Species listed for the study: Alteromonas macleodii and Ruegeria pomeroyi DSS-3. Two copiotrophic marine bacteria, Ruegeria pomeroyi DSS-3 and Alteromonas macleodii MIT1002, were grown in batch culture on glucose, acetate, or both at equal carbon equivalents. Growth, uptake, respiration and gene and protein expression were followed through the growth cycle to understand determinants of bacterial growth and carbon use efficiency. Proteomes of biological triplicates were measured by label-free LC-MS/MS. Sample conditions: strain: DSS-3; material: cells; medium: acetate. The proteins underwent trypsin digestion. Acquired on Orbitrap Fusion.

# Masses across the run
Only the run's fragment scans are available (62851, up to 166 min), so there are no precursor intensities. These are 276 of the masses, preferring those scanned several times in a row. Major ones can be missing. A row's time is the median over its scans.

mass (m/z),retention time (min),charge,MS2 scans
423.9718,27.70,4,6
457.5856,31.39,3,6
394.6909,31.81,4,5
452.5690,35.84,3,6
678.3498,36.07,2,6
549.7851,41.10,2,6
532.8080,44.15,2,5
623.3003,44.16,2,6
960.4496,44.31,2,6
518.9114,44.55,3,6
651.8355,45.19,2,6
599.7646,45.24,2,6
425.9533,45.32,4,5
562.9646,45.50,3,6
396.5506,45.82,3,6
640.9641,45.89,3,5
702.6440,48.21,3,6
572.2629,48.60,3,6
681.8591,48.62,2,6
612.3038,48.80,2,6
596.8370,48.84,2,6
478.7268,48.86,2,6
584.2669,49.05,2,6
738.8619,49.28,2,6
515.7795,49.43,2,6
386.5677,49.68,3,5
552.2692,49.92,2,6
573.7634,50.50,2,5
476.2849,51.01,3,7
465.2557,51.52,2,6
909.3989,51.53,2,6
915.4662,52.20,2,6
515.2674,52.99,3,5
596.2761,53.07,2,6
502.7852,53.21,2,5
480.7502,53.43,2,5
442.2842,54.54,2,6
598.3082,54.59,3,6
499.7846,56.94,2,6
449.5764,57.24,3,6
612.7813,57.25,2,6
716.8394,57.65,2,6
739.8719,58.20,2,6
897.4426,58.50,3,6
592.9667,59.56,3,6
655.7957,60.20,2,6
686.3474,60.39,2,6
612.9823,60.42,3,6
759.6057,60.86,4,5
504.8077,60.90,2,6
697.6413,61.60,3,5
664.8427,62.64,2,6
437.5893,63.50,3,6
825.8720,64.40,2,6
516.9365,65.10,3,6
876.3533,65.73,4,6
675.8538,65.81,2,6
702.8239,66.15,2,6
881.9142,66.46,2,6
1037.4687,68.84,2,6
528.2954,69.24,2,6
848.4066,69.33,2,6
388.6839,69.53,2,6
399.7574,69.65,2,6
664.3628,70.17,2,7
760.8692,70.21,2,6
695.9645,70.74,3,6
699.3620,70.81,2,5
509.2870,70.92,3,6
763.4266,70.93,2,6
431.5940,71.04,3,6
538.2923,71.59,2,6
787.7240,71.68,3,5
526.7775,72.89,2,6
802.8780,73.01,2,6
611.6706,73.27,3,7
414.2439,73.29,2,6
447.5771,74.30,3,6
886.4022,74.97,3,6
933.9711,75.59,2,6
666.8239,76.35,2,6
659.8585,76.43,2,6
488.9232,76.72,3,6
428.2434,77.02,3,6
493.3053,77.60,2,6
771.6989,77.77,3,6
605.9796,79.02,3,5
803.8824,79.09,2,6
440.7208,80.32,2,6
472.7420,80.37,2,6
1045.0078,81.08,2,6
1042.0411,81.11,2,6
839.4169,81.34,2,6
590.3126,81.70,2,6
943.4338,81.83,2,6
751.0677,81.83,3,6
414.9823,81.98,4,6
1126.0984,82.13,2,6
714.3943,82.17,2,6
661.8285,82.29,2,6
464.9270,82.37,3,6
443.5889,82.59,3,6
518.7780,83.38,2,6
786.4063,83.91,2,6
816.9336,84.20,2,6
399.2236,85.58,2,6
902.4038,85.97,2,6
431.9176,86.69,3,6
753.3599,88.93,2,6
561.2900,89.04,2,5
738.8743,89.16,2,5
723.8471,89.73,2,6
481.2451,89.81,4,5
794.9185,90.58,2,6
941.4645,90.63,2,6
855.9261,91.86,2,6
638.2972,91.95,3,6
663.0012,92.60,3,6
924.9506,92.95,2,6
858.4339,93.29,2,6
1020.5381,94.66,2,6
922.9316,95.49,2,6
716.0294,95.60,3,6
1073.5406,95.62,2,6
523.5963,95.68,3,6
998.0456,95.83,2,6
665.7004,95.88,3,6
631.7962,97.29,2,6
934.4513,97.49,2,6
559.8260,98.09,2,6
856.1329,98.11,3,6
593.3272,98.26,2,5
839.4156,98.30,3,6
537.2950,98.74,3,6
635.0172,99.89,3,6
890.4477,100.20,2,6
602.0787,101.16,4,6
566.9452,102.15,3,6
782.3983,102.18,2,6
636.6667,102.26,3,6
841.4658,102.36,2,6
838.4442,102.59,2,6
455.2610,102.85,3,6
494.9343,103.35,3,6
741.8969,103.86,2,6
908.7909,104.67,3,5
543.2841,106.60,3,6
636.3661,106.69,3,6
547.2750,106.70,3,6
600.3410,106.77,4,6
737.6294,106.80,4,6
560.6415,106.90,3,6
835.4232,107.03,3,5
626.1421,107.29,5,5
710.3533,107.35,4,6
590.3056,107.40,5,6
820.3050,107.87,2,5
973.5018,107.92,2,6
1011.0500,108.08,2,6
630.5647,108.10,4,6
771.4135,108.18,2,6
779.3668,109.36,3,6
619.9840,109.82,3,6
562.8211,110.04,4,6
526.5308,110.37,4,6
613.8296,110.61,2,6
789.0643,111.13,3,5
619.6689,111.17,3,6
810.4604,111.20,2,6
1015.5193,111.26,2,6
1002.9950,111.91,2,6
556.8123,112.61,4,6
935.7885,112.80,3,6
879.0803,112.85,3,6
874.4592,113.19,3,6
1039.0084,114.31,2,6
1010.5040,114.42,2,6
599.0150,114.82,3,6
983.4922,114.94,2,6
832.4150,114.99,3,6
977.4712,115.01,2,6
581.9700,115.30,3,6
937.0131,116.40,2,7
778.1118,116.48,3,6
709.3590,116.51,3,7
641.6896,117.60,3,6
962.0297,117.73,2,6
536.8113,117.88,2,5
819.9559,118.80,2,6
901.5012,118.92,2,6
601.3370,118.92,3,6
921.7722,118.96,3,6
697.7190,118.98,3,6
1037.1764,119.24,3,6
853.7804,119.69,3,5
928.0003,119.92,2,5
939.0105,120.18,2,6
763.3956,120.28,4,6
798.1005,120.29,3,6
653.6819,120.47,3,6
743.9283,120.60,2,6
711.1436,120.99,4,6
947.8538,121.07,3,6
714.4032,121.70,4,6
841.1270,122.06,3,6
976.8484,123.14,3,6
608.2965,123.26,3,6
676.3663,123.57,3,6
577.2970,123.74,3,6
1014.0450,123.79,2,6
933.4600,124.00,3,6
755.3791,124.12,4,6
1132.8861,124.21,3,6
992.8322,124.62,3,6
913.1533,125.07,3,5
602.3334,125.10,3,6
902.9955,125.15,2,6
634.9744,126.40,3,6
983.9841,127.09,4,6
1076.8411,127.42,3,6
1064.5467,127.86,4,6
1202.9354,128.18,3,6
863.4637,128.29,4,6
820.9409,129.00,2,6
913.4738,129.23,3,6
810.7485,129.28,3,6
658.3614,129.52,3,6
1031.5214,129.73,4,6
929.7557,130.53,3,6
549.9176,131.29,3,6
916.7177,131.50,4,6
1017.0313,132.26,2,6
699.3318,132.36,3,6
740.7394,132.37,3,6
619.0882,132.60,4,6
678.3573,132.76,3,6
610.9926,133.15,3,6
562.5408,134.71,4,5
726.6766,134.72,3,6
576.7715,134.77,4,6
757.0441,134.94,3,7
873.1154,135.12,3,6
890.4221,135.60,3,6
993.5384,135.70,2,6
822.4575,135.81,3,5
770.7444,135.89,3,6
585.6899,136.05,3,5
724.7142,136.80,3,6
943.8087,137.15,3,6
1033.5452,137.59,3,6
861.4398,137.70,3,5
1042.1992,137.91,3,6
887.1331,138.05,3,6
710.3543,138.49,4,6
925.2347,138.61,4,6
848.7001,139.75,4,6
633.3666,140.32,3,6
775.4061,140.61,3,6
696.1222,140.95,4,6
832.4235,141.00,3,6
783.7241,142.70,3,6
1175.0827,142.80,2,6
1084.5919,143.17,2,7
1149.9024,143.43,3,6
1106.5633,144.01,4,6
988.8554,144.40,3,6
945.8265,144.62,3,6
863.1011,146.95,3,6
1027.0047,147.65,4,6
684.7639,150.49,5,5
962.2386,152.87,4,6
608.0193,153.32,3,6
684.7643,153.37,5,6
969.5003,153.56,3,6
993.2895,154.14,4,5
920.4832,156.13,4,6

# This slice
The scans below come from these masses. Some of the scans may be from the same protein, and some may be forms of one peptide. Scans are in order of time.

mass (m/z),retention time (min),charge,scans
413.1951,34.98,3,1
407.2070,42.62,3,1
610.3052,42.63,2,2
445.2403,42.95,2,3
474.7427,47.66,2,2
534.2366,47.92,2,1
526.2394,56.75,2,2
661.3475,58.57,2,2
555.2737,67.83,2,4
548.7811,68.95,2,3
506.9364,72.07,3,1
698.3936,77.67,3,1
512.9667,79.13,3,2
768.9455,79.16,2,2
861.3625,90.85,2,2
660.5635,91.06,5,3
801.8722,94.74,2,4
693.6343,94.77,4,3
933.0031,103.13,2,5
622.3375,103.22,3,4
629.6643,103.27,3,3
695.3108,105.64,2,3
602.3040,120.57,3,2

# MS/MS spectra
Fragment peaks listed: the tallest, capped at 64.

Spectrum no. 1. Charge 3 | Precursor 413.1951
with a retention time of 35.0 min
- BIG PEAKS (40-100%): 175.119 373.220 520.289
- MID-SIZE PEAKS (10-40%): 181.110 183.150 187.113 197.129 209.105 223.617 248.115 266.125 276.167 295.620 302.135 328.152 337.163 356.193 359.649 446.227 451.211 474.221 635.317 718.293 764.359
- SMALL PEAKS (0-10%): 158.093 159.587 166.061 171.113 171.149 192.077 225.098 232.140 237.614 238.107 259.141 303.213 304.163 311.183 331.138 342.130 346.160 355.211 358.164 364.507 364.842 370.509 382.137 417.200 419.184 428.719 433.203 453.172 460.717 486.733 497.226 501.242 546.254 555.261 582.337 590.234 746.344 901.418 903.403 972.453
Assignment: GAHAHEDFPTR 0.99
Assignments: y3+ (373.220) | y4+ (520.289) | y1+ (175.119) | internal AH (209.105) | b7++ (359.649) | b3+ (266.125) | y3++ (187.113) | y2+ (276.167) | y5+ (635.317) | a5+ (446.227) | y3-NH3+ (356.193) | b4+ (337.163) | b7+ (718.293) | b3-H2O+ (248.115) | b5+ (474.221) | y6+ (764.359) | internal AH-CO (181.110) | y7++ (451.211) | b6++ (302.135) | internal AHED (453.172) | y7+ (901.418) | b5++ (237.614) | y1-NH3+ (158.093) | internal HED (382.137) | y9++ (555.261) | y2-NH3+ (259.141) | internal HAH (346.160) | y3-H2O+ (355.211) | y9+++ (370.509) | y8++ (486.733) | y8+ (972.453) | y9-H2O++ (546.254) | internal AHAH (417.200) | y6-H2O+ (746.344)

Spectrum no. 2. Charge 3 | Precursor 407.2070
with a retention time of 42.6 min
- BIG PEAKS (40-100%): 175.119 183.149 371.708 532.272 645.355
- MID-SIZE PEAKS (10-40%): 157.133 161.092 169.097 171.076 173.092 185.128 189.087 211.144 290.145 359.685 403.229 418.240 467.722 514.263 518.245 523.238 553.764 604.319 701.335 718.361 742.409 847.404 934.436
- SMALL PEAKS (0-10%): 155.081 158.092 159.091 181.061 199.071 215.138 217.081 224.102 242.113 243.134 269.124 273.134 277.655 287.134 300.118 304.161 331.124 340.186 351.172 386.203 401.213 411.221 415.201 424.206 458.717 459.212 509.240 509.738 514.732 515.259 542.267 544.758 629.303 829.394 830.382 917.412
Assignment: IATSENWKDR 0.99
Assignments: y1+ (175.119) | y5+ (718.361) | y7+ (934.436) | y7++ (467.722) | a2+ (157.133) | y4+ (604.319) | y3+ (418.240) | y6+ (847.404) | y8++ (518.245) | y2+ (290.145) | internal TS (189.087) | b2+ (185.128) | y9++ (553.764) | y5-NH3+ (701.335) | internal TS-CO (161.092) | internal AT (173.092) | internal TS-H2O (171.076) | y5++ (359.685) | imm W (159.091) | y6-H2O++ (415.201) | y9-H2O++ (544.758) | internal SE (217.081) | y6-NH3+ (830.382) | y6++ (424.206) | y7-NH3+ (917.412) | internal AT-H2O (155.081) | internal SE-H2O (199.071) | y1-NH3+ (158.092) | y8-H2O++ M+1 (509.738) | y8-H2O++ (509.240) | internal SEN (331.124) | y6-H2O+ (829.394) | y7-NH3++ (459.212) | y7-H2O++ (458.717) | b9-NH3++ (514.732) | y5-NH3++ (351.172) | y3-NH3+ (401.213)

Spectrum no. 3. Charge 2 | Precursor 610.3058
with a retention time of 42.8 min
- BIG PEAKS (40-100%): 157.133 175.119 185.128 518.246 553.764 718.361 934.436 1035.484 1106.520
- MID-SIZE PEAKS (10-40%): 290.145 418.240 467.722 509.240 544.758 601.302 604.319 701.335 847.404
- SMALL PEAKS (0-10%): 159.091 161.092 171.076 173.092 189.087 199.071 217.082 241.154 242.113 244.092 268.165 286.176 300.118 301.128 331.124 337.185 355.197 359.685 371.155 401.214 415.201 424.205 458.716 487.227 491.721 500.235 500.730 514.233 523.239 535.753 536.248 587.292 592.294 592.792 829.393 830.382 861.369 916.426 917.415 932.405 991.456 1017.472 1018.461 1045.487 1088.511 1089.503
Same neutral mass as scan 2, in a different charge state and at about the same time. Recurring here: that scan's y5+, y5++, y6+, y6++, y7+, y7++, y8++ and y9++.
Assignment: IATSENWKDR 0.99
Assignments: y8+ (1035.484) | y7+ (934.436) | y8++ (518.246) | b2+ (185.128) | a2+ (157.133) | y5+ (718.361) | y1+ (175.119) | y9++ (553.764) | y9+ (1106.520) | y6+ (847.404) | y7++ (467.722) | y4+ (604.319) | y9-H2O++ (544.758) | y2+ (290.145) | y3+ (418.240) | precursor-H2O++ (601.302) | y8-H2O++ (509.240) | y5-NH3+ (701.335) | internal TS (189.087) | y8-NH3+ (1018.461) | b3+ (286.176) | internal AT (173.092) | internal TS-H2O (171.076) | y7-NH3+ (917.415) | y6-NH3+ (830.382) | y9-NH3+ (1089.503) | y9-H2O+ (1088.511) | internal TS-CO (161.092) | y6++ (424.205) | y6-H2O++ (415.201) | y8-H2O+ (1017.472) | y5++ (359.685) | internal SE (217.082) | b3-H2O+ (268.165) | imm W (159.091) | y7-H2O++ (458.716) | y6-H2O+ (829.393) | b9+ (1045.487) | b4-H2O+ (355.197) | y3-NH3+ (401.214) | internal SEN (331.124) | y7-H2O+ (916.426) | internal NW (301.128) | y4-NH3+ (587.292) | internal EN (244.092) | internal SE-H2O (199.071)

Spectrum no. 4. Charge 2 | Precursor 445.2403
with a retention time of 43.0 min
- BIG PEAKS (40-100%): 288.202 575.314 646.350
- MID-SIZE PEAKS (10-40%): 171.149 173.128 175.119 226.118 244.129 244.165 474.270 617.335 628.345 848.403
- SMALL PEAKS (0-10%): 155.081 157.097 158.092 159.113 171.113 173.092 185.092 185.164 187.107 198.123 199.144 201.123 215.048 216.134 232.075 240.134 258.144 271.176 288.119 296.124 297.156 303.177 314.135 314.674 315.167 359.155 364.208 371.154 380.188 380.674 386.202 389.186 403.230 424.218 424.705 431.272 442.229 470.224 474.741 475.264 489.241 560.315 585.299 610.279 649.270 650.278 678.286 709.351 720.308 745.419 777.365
Assignment: GSVATADLR 0.99
Assignments: y2+ (288.202) | y6+ (646.350) | y5+ (575.314) | b3-H2O+ (226.118) | y1+ (175.119) | y6-H2O+ (628.345) | b3+ (244.129) | y4+ (474.270) | y7+ (745.419) | internal VA (171.113) | y3+ (403.230) | y2-NH3+ (271.176) | b4+ (315.167) | internal SV-CO (159.113) | y6-H2O++ (314.674) | y1-NH3+ (158.092) | internal TAD (288.119) | internal AT (173.092) | y7-H2O++ (364.208) | b4-H2O+ (297.156) | y3-NH3+ (386.202) | internal ATAD (359.155) | internal AT-H2O (155.081) | a3+ (216.134) | internal SV (187.107)
Likely co-fragmented peptide: EKPSEGVVVAC[Carbamidomethyl]GEGARK (4+, m/z 443.98): b2+ (258.144) | y4+ (431.272) | b4+ (442.229) | y5+ (560.315) | y6+ (617.335) | y7+ (777.365) | y8+ (848.403)

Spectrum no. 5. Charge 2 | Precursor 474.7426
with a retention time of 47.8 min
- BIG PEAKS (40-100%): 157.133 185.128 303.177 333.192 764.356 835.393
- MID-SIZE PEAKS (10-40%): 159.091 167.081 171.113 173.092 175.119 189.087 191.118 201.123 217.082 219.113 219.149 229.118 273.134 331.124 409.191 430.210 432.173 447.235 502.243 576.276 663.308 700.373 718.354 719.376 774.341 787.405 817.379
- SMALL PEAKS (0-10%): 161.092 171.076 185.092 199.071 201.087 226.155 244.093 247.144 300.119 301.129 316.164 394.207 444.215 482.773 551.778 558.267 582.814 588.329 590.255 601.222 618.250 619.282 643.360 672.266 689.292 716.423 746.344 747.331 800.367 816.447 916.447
Relative to scan 3, the neutral mass is about 271.13 Da lighter. Shared peaks include scan 3's b2+. Shifted by that mass: scan 3's y4+ to 333.192 (y2+ here), y5+ to 447.235 (y3+ here), y6+ to 576.276 (y4+ here), y7+ to 663.308 (y5+ here), y8+ to 764.356 (y6+ here).
Assignment: IATSENWK 0.99
Assignments: y6+ (764.356) | a2+ (157.133) | y7+ (835.393) | b2+ (185.128) | y2+ (333.192) | y5+ (663.308) | y3+ (447.235) | y7-H2O+ (817.379) | y4+ (576.276) | imm W (159.091) | internal TS (189.087) | internal TSEN (432.173) | y7-H2O++ (409.191) | internal SE (217.082) | internal SEN (331.124) | y3-NH3+ (430.210) | internal NW-CO (273.134) | internal AT (173.092) | internal TS-H2O (171.076) | internal EN (244.093) | y4-H2O+ (558.267) | y6-NH3+ (747.331) | internal NW (301.129) | y2-NH3+ (316.164) | y6-H2O+ (746.344) | internal SE-H2O (199.071) | internal TS-CO (161.092)

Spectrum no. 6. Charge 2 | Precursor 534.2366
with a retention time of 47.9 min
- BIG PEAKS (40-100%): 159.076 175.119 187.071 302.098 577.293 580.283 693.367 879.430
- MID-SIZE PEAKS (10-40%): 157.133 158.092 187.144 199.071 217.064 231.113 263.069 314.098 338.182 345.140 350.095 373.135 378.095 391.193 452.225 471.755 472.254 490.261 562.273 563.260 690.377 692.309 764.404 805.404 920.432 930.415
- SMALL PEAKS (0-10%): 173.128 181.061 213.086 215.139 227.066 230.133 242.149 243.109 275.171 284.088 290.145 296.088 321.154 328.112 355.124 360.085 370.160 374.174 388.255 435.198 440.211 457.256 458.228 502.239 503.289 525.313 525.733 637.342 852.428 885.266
Assignment: M[Oxidation]DDLSVTDR 0.99
Assignments: y5+ (577.293) | y1+ (175.119) | y6+ (690.377) | b3+ (378.095) | b2+ (263.069) | y7+ (805.404) | y3+ (391.193) | y4+ (490.261) | b3-CH4SO+ (314.098) | y8+ (920.432) | y4-H2O+ (472.254) | b2-CH4SO+ (199.071) | y1-NH3+ (158.092) | precursor-CH4SO++ (502.239) | y2+ (290.145) | b3-H2O+ (360.085)
Likely co-fragmented peptide: GEDAIQNYR (2+, m/z 533.25): b2+ (187.071) | b3+ (302.098) | y2+ (338.182) | b4+ (373.135) | y3+ (452.225) | y4+ (580.283) | y5+ (693.367) | y6+ (764.404) | y7+ (879.430)

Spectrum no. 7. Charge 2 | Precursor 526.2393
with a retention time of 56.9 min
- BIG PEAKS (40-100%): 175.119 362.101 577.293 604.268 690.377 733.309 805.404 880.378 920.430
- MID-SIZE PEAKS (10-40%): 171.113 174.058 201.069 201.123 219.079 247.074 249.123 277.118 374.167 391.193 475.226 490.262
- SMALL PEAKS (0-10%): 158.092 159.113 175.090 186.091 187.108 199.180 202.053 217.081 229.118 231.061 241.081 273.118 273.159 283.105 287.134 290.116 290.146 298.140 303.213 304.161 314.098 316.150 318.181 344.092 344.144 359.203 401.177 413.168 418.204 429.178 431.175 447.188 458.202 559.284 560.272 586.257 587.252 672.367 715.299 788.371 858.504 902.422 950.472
Against scan 6, this peptide measures about 15.99 Da lighter. The peaks in common include scan 6's y1+, y2+, y3+, y4+, y5+, y6+, y7+ and y8+. Shifted by that mass: scan 6's b2+ to 247.074, b3+ to 362.101.
Assignment: MDDLSVTDR 0.99
Assignments: y5+ (577.293) | b3+ (362.101) | y1+ (175.119) | y8+ (920.430) | y7+ (805.404) | y6+ (690.377) | b2+ (247.074) | y4+ (490.262) | a2+ (219.079) | y3+ (391.193) | y3-NH3+ (374.167) | internal LS (201.123) | y1-NH3+ (158.092) | y8-H2O+ (902.422) | internal DLS-H2O (298.140) | y2-NH3+ (273.118) | y2+ (290.146) | internal DLS (316.150) | internal DD (231.061) | internal DDL (344.144) | internal SV (187.108) | internal TD (217.081) | y5-H2O+ (559.284) | y5-NH3+ (560.272) | internal SV-CO (159.113) | y6-H2O+ (672.367) | internal DL (229.118) | b3-H2O+ (344.092) | y7-NH3+ (788.371) | internal DDLS (431.175)

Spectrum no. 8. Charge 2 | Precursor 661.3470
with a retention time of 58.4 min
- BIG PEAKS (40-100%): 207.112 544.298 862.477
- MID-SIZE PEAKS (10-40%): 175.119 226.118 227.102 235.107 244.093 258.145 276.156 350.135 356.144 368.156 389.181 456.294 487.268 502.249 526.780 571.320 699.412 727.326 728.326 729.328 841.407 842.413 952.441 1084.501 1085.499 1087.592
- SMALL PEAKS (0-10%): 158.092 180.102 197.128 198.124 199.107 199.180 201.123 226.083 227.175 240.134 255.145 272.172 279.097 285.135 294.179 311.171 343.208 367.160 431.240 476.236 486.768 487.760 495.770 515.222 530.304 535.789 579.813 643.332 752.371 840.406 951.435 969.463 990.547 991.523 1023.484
Assignment: YAPQYKDLAPR 0.99
Assignments: y9++ (544.298) | a2+ (207.112) | y7+ (862.477) | internal PQ (226.118) | y4+ (456.294) | b2+ (235.107) | y9+ (1087.592) | y6+ (699.412) | y5+ (571.320) | y1+ (175.119) | internal PQY (389.181) | y10++ (579.813) | y2+ (272.172) | internal PQ-CO (198.124) | y8-H2O++ (486.768) | y2-NH3+ (255.145) | y3+ (343.208) | y8++ (495.770) | y9-NH3++ (535.789) | y1-NH3+ (158.092)

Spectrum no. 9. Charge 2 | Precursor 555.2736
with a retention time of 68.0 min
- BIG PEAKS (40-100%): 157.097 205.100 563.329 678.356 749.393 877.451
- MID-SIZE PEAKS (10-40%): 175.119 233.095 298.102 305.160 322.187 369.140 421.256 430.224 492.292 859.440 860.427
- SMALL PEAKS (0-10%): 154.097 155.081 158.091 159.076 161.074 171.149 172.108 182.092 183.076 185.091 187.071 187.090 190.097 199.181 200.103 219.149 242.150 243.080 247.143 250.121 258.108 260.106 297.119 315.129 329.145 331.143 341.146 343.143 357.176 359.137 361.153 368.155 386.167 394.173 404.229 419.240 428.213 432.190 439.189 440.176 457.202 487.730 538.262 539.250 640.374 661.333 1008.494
Assignment: TMQADAAVFR 0.99
Assignments: y8+ (877.451) | a2+ (205.100) | y7+ (749.393) | y5+ (563.329) | y6+ (678.356) | y8-H2O++ (430.224) | y8-NH3+ (860.427) | y4+ (492.292) | y1+ (175.119) | y3+ (421.256) | b2+ (233.095) | y2+ (322.187) | y2-NH3+ (305.160) | y8-H2O+ (859.440) | b3+ (361.153) | internal MQ (260.106) | internal ADA (258.108) | internal QA (200.103) | internal ADAA (329.145) | internal QA-CO (172.108) | internal AD (187.071) | y3-NH3+ (404.229) | internal QAD (315.129) | y1-NH3+ (158.091) | internal DAAV (357.176) | internal AAV (242.150) | y9+ (1008.494) | internal AD-CO (159.076) | b4+ (432.190) | y6-NH3+ (661.333) | internal QADA (386.167) | b3-H2O+ (343.143) | internal MQA (331.143) | internal VF (247.143) | internal VF-CO (219.149)

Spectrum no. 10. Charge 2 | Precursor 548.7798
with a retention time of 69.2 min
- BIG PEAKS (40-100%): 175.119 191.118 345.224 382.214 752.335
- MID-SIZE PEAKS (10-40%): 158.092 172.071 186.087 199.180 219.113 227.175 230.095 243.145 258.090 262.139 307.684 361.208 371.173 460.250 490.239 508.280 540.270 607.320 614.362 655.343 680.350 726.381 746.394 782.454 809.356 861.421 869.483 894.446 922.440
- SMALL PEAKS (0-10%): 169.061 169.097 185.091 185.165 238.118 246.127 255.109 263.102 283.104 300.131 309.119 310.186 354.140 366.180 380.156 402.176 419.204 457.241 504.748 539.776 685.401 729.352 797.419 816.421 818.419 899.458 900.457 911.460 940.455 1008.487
Assignment: AFDRFDGLR 0.99
Assignments: y3+ (345.224) | y1+ (175.119) | b6+ (752.335) | a2+ (191.118) | y6++ (382.214) | y7-NH3+ (861.421) | b7+ (809.356) | y1-NH3+ (158.092) | a8+ (894.446) | y5+ (607.320) | b2+ (219.113) | b8+ (922.440) | precursor-NH3++ (540.270) | b4+ (490.239) | y4+ (460.250) | y6-NH3+ (746.394) | y8-NH3+ (1008.487) | internal FDR (419.204) | y8-NH3++ (504.748) | precursor-H2O++ (539.776) | internal FD (263.102)
Likely co-fragmented peptide: ANNAAFFVDK (2+, m/z 548.77): b2+ (186.087) | y2+ (262.139) | b3+ (300.131) | y3+ (361.208) | y5+ (655.343) | y6+ (726.381) | y7+ (797.419) | y8+ (911.460)

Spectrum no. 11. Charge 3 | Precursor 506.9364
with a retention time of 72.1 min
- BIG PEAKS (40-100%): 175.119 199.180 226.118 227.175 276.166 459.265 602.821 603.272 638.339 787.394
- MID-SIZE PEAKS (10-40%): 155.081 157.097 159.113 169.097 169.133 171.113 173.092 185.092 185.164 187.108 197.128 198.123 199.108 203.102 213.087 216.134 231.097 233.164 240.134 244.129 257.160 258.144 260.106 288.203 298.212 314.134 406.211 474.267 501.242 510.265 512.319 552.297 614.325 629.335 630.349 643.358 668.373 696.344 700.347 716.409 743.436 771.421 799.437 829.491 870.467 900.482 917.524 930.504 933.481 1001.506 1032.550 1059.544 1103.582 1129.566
Against scan 4, this peptide measures about 629.32 Da heavier. Recurring here: that scan's b3+. Moved by the same mass: that scan's y2+ to 917.524 (y7+ here), y3+ to 1032.550 (y8+ here), y4+ to 1103.582 (y9+ here).
Assignment: GSVATADLRLEMQK 0.90
Assignments: y11++ (638.339) | b3-H2O+ (226.118) | y10++ (602.821) | y7++ (459.265) | y2-NH3+ (258.144) | y11-H2O++ (629.335) | b3+ (244.129) | y7+ (917.524) | y9++ (552.297) | y3+ (406.211) | y2-H2O+ (257.160) | y9+ (1103.582) | y8+ (1032.550) | internal LRLE (512.319) | a3+ (216.134)

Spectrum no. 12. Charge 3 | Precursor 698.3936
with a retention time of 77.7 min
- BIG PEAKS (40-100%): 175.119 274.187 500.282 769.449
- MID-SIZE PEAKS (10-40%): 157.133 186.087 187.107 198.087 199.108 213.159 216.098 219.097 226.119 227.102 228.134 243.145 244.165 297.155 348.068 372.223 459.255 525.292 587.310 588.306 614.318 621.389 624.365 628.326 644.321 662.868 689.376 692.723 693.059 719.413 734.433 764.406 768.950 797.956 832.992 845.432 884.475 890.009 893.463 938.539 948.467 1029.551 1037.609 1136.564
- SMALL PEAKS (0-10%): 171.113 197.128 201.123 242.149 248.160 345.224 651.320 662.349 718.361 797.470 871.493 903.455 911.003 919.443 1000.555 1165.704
Assignment: AGSVNKVILVGNLGRDPEVR 0.90
Assignments: y4+ (500.282) | y2+ (274.187) | y1+ (175.119) | b8+ (769.449) | y13++ (719.413) | y16++ (890.009) | y14++ (768.950) | b3+ (216.098) | precursor-NH3+++ M+1 (693.059) | y15++ (832.992) | y12++ (662.868) | internal PE-CO (199.108) | internal PE (227.102) | b3-H2O+ (198.087) | internal NL (228.134) | precursor-NH3+++ (692.723) | internal NK (243.145) | internal SV (187.107) | b4-H2O+ (297.155) | internal VI (213.159) | internal LG (171.113)

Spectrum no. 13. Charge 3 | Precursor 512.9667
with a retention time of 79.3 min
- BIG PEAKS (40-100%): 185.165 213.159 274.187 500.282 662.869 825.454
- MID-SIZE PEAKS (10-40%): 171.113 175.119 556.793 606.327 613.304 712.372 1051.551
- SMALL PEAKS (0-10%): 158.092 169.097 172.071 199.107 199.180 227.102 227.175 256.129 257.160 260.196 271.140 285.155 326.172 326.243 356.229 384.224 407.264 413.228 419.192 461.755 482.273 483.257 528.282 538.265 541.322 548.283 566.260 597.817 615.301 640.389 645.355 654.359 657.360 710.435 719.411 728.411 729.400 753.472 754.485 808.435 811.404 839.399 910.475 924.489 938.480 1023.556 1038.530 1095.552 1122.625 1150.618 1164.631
Against scan 12, the neutral mass is about 556.28 Da lighter. The peaks in common include that scan's y1+, y2+, y4+, y12++ and y13++.
Assignment: VILVGNLGRDPEVR 0.99
Assignments: y4+ (500.282) | a2+ (185.165) | y12++ (662.869) | y2+ (274.187) | b2+ (213.159) | y11++ (606.327) | y10++ (556.793) | y1+ (175.119) | internal LG (171.113) | y7-NH3+ (811.404) | y13++ (719.411) | y10-NH3+ (1095.552) | b3+ (326.243) | internal PE-CO (199.107) | y2-NH3+ (257.160) | y4-NH3+ (483.257) | internal IL-CO (199.180) | internal PE (227.102) | internal VGN (271.140) | y1-NH3+ (158.092) | internal IL (227.175) | internal GN (172.071) | y12-NH3++ (654.359) | y8-NH3+ (924.489) | internal LVGN (384.224) | y4-H2O+ (482.273) | y9++ (528.282) | y10-NH3++ (548.283) | internal PEV (326.172) | y11-NH3++ (597.817) | y9-NH3+ (1038.530) | internal GNL (285.155)

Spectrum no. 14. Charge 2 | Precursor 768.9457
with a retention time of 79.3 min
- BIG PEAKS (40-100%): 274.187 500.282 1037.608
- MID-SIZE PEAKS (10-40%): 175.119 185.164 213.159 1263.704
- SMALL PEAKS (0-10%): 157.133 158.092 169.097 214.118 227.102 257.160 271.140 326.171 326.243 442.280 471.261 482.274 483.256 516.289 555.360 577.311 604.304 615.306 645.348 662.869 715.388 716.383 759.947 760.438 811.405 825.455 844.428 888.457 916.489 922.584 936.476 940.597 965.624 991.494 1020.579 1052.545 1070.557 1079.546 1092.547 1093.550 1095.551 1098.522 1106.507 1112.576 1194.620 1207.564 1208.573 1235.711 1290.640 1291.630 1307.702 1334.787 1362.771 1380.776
Same neutral mass as scan 13, at another charge and at about the same time. Recurring here: scan 13's b2+, b3+, y1+, y2+, y4+ and y12++.
Assignment: VILVGNLGRDPEVR 0.99
Assignments: y4+ (500.282) | b10+ (1037.608) | y2+ (274.187) | b12+ (1263.704) | y1+ (175.119) | b2+ (213.159) | a2+ (185.164) | y10-NH3+ (1095.551) | b3+ (326.243) | y11-NH3+ (1194.620) | y7-NH3+ (811.405) | y4-NH3+ (483.256) | a12+ (1235.711) | b13+ (1362.771) | y2-NH3+ (257.160) | precursor-NH3++ (760.438) | y12-NH3+ (1307.702) | internal PE (227.102) | y1-NH3+ (158.092) | b9+ (922.584) | internal PEV (326.171) | y12++ (662.869) | precursor-H2O++ (759.947) | y4-H2O+ (482.274) | y5+ (615.306) | internal VGN (271.140) | y10+ (1112.576) | b10-NH3+ (1020.579) | y8++ (471.261)

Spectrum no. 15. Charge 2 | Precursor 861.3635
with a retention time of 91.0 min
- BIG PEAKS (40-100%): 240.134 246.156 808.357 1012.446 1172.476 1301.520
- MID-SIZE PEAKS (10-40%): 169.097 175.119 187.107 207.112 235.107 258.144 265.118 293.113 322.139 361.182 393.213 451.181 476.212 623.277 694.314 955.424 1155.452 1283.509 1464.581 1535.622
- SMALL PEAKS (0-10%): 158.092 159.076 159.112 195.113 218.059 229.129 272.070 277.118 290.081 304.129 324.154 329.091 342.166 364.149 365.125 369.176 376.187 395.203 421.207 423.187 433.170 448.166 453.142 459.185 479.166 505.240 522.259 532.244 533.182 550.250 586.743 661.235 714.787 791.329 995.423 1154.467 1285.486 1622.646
Assignment: VSAYEC[Carbamidomethyl]GFNAFDDAR 0.99
Assignments: y2+ (246.156) | y10+ (1172.476) | y9+ (1012.446) | y11+ (1301.520) | b3-H2O+ (240.134) | y7+ (808.357) | b2-H2O+ (169.097) | y3+ (361.182) | y5+ (623.277) | y6+ (694.314) | internal YE (293.113) | internal AY-CO (207.112) | b3+ (258.144) | y8+ (955.424) | y12+ (1464.581) | y1+ (175.119) | a4+ (393.213) | y4+ (476.212) | internal AY (235.107) | y11-H2O+ (1283.509) | internal SAYE (451.181) | internal SAY (322.139) | b2+ (187.107) | y10-NH3+ (1155.452) | internal YE-CO (265.118) | y13+ (1535.622) | a2+ (159.112) | y7-NH3+ (791.329) | internal YEC[Carbamidomethyl] (453.142) | internal AYE (364.149) | internal C[Carbamidomethyl]GF (365.125) | internal EC[Carbamidomethyl] (290.081) | b4+ (421.207) | y9-NH3+ (995.423) | y10++ (586.743) | internal C[Carbamidomethyl]G (218.059) | internal SAY-H2O (304.129) | internal SA (159.076) | internal EC[Carbamidomethyl]-H2O (272.070) | y14+ (1622.646) | internal C[Carbamidomethyl]GFN (479.166) | y1-NH3+ (158.092) | y2-NH3+ (229.129) | a5+ (522.259) | b5-H2O+ (532.244) | y10-H2O+ (1154.467) | y4-NH3+ (459.185) | b5+ (550.250)

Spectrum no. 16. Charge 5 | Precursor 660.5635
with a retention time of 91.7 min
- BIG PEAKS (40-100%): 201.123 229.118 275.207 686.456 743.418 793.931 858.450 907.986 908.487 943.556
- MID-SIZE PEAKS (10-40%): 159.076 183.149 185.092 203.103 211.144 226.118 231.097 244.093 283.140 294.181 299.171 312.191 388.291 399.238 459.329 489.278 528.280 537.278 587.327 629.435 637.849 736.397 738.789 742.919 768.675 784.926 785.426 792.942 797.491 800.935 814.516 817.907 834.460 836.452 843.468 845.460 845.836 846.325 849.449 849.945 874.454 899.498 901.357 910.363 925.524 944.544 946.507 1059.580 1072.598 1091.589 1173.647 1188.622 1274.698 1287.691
Assignment: VEGNKVELSYRPVITEPLTTEEQGGIALKK 0.99
Assignments: a2+ (201.123) | y7+ (686.456) | b16++ M+1 (908.487) | b2+ (229.118) | b16++ (907.986) | y14++ M+1 (743.418) | y2+ (275.207) | y9+ (943.556) | y14++ (742.919) | y11+ (1173.647) | internal PL-CO (183.149) | y10+ (1072.598) | y12++ (637.849) | y4+ (459.329) | internal PLT-H2O (294.181) | y12+ (1274.698) | y8+ (814.516) | internal TE (231.097) | b14++ (792.942) | b15-H2O++ (834.460) | y8-NH3+ (797.491) | internal PL (211.144) | y16-NH3++ M+1 (849.945) | b5+ (528.280) | b13++ (736.397) | internal TT-H2O (185.092) | internal GNKV (399.238) | internal TT (203.103) | y16-NH3++ (849.449) | b15++ (843.468) | internal PLT (312.191) | y11++ (587.327) | y3+ (388.291) | y6+ (629.435) | internal GGIA (299.171)

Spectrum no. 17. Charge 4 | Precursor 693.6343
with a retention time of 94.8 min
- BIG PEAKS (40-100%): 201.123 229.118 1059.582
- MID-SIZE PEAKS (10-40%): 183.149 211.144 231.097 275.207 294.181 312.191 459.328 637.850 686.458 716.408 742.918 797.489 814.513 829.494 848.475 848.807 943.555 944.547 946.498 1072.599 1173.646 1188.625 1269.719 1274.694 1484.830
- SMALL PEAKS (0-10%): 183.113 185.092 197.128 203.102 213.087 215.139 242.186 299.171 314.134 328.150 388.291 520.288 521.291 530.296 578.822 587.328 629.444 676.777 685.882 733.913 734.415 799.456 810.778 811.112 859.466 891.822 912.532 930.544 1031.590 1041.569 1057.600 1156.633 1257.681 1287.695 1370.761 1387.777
Against scan 16, this peptide measures about 527.27 Da lighter. The peaks in common include that scan's y8+, y9+, y10+, y11+, y11++, y12+, y12++ and y14++.
Assignment: VELSYRPVITEPLTTEEQGGIALKK 0.99
Assignments: a2+ (201.123) | b2+ (229.118) | y12+ (1274.694) | y14++ (742.918) | y11+ (1173.646) | y7+ (686.458) | y23+++ M+1 (848.807) | y9+ (943.555) | y10+ (1072.599) | internal PL-CO (183.149) | y2+ (275.207) | internal PLT-H2O (294.181) | y4+ (459.328) | y8+ (814.513) | y23+++ (848.475) | internal PL (211.144) | y12++ (637.850) | internal PLT (312.191) | y14+ (1484.830) | internal TE (231.097) | y8-NH3+ (797.489) | b11+ (1287.695) | y22+++ M+1 (811.112) | internal TT-H2O (185.092) | internal PV (197.128) | internal IT (215.139) | y11++ (587.328) | y3+ (388.291) | internal TT (203.102) | y14-H2O++ M+1 (734.415) | y14-H2O++ (733.913) | internal LSYR (520.288) | b9+ (1057.600) | y13-NH3+ (1370.761) | y22+++ (810.778) | internal TEP (328.150) | internal GGIA (299.171) | y13+ (1387.777) | internal LK (242.186) | internal TE-H2O (213.087) | y13-NH3++ (685.882)

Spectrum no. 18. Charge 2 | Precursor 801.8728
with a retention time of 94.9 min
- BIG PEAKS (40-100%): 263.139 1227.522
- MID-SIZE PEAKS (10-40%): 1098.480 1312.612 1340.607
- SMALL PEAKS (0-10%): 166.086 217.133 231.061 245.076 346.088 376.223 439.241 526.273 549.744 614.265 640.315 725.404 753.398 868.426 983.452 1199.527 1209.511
Assignment: GRGPASGGIDDDEIPF 0.99
Assignments: y2+ (263.139) | b13+ (1227.522) | b14+ (1340.607) | a14+ (1312.612) | b12+ (1098.480) | b10+ (868.426) | b11+ (983.452) | a13+ (1199.527) | b9+ (753.398) | b12++ (549.744) | b5+ (439.241) | b8+ (640.315) | b13++ (614.265) | internal DE (245.076) | b6+ (526.273) | a9+ (725.404) | internal DDD (346.088) | y3+ (376.223) | b13-H2O+ (1209.511) | internal DD (231.061) | y1+ (166.086)

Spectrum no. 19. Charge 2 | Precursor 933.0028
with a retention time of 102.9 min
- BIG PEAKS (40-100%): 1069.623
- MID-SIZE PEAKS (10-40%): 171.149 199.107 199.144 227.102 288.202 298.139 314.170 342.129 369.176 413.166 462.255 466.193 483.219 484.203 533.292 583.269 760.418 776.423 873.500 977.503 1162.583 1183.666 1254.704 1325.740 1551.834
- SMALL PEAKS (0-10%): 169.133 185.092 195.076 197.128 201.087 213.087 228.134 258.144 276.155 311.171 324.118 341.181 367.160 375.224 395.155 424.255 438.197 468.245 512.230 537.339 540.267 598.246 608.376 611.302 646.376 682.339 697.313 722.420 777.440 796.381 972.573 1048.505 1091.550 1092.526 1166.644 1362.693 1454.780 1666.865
Assignment: VVDPEAANPVLNLASVEK 0.99
Assignments: y10+ (1069.623) | y11+ (1183.666) | internal PEA (298.139) | internal PE (227.102) | y12+ (1254.704) | internal DPE (342.129) | y15++ (776.423) | internal PEAA (369.176) | y8+ (873.500) | y7+ (760.418) | a2+ (171.149) | internal DPEA (413.166) | y4+ (462.255) | y13+ (1325.740) | b3+ (314.170) | internal PEAAN (483.219) | y15+ (1551.834) | y5+ (533.292) | b2+ (199.144) | internal PE-CO (199.107) | b7+ (682.339) | internal DP (213.087) | b6+ (611.302) | y2+ (276.155) | y6+ (646.376) | internal NPVL (424.255) | y2-H2O+ (258.144) | b8+ (796.381) | y9+ (972.573) | y16+ (1666.865) | y14+ (1454.780) | y3+ (375.224) | internal PVLNLA (608.376) | internal DPE-H2O (324.118) | internal PVLNL (537.339) | b5+ (540.267) | internal LN (228.134) | internal PV-CO (169.133) | internal DP-CO (185.092) | internal PV (197.128) | internal EA (201.087) | internal NPV (311.171) | y11-NH3+ (1166.644)

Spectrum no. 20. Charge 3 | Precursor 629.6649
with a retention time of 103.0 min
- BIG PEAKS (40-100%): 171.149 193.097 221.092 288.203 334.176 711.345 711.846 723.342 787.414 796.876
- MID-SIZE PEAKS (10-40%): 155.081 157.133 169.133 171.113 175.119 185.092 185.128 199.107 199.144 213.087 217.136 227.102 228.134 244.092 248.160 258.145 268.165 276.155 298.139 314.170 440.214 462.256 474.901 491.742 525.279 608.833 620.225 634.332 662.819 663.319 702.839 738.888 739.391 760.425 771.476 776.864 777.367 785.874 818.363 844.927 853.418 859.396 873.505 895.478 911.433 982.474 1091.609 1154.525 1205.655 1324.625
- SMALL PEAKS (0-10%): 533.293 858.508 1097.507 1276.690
Assignment: unidentified

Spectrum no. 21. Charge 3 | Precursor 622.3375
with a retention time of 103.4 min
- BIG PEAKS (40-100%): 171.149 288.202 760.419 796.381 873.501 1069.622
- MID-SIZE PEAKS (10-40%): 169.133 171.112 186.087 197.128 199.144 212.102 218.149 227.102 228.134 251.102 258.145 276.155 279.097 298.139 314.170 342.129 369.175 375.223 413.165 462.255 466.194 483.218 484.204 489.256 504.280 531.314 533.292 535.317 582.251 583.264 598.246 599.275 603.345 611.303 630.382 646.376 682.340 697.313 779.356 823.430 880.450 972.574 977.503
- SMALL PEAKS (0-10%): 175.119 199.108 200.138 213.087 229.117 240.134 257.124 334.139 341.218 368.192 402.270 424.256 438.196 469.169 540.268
The same neutral mass as scan 19, in a different charge state. Shared peaks include that scan's y3+, y4+, y5+, y6+, y7+, y8+, y9+ and y10+.
Assignment: VVDPEAANPVLNLASVEK 0.99
Assignments: y8+ (873.501) | a2+ (171.149) | b8+ (796.381) | y7+ (760.419) | y10+ (1069.622) | b2+ (199.144) | y5+ (533.292) | internal PV-CO (169.133) | y4+ (462.255) | internal PEA (298.139) | internal LN (228.134) | internal PE (227.102) | internal PEAAN (483.218) | b3+ (314.170) | internal PEAA (369.175) | y6+ (646.376) | internal DPE (342.129) | b7+ (682.340) | b6+ (611.303) | internal DPEA (413.165) | y2-H2O+ (258.145) | y2+ (276.155) | b8-NH3+ (779.356) | internal PV (197.128) | y10++ (535.317) | y3+ (375.223) | internal AN (186.087) | internal NP (212.102) | y9+ (972.574) | internal DP (213.087) | internal LN-CO (200.138) | internal LNL (341.218) | internal PE-CO (199.108) | internal VE (229.117) | internal AAN (257.124) | internal NPVL (424.256) | b5+ (540.268)

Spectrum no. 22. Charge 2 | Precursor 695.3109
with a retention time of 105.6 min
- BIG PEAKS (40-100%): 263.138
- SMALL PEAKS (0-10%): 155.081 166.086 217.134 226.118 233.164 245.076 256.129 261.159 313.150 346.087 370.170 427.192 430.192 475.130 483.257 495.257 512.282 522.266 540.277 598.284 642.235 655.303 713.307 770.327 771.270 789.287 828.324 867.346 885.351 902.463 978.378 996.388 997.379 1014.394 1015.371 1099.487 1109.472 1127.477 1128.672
Compared with scan 18, this peptide measures about 213.12 Da lighter. Recurring here: that scan's y1+ and y2+. Moved by the same mass: that scan's b5+ to 226.118 (b3+ here), b6+ to 313.150 (b4+ here), b8+ to 427.192 (b6+ here), b9+ to 540.277 (b7+ here), b10+ to 655.303 (b8+ here).
Assignment: GPASGGIDDDEIPF 0.99
Assignments: y2+ (263.138) | b11+ (1014.394) | b7-H2O+ (522.266) | b11-H2O+ (996.388) | b10+ (885.351) | a7+ (512.282) | b4+ (313.150) | internal DDDE (475.130) | b8+ (655.303) | b5+ (370.170) | b7+ (540.277) | b9+ (770.327) | b12+ (1127.477) | b6+ (427.192) | b12-H2O+ (1109.472) | y1+ (166.086) | b10-H2O+ (867.346) | b2+ (155.081) | b3+ (226.118) | a12+ (1099.487) | internal PAS (256.129) | internal PASGGI (483.257) | internal DE (245.076) | internal DDD (346.087)

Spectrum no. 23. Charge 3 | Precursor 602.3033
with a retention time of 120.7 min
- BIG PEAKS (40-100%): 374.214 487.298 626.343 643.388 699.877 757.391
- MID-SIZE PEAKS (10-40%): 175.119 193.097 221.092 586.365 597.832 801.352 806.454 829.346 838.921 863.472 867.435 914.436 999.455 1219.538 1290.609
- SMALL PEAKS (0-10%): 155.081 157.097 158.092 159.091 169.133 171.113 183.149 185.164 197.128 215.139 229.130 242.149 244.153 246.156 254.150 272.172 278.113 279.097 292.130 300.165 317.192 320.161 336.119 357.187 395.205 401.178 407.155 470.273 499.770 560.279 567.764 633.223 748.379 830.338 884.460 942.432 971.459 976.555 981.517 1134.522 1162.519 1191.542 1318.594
Assignment: not identified

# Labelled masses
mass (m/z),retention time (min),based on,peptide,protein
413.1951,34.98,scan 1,GAHAHEDFPTR,sdhA
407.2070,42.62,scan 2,IATSENWKDR,ssb
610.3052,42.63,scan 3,IATSENWKDR,ssb
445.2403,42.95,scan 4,GSVATADLR,sdhA
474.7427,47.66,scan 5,IATSENWK,ssb
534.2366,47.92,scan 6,M[Oxidation]DDLSVTDR,sdhA
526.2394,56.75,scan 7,MDDLSVTDR,sdhA
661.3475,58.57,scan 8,YAPQYKDLAPR,sdhA
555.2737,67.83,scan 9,TMQADAAVFR,sdhA
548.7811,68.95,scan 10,AFDRFDGLR,sdhA
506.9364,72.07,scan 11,GSVATADLRLEMQK,sdhA
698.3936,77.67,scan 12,AGSVNKVILVGNLGRDPEVR,ssb
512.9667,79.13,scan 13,VILVGNLGRDPEVR,ssb
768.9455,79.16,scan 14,VILVGNLGRDPEVR,ssb
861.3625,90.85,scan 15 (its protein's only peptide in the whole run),VSAYEC[Carbamidomethyl]GFNAFDDAR,nuoA (rests on one peptide)
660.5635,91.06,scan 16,VEGNKVELSYRPVITEPLTTEEQGGIALKK,sdhA
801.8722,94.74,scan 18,GRGPASGGIDDDEIPF,ssb
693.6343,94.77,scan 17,VELSYRPVITEPLTTEEQGGIALKK,sdhA
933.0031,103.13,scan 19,VVDPEAANPVLNLASVEK,sdhA
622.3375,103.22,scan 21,VVDPEAANPVLNLASVEK,sdhA
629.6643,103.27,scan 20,unassigned,-
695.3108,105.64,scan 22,GPASGGIDDDEIPF,ssb
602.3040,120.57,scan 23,unassigned,-

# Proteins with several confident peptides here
- Scans 1, 4, 6, 7, 8, 9, 10, 11, 16, 17, 19 and 21: 10 peptides of Succinate dehydrogenase flavoprotein subunit (sdhA, Q5LXE8). These scans cover residues 280-290, 425-451, 455-478, 497-505, 541-551 and 564-593 of its 601 residues.
- Scans 2, 3, 5, 12, 13, 14, 18 and 22: 6 peptides of Single-stranded DNA-binding protein (ssb, Q5LSX7). These scans cover residues 2-21, 34-43 and 165-180 of its 180 residues.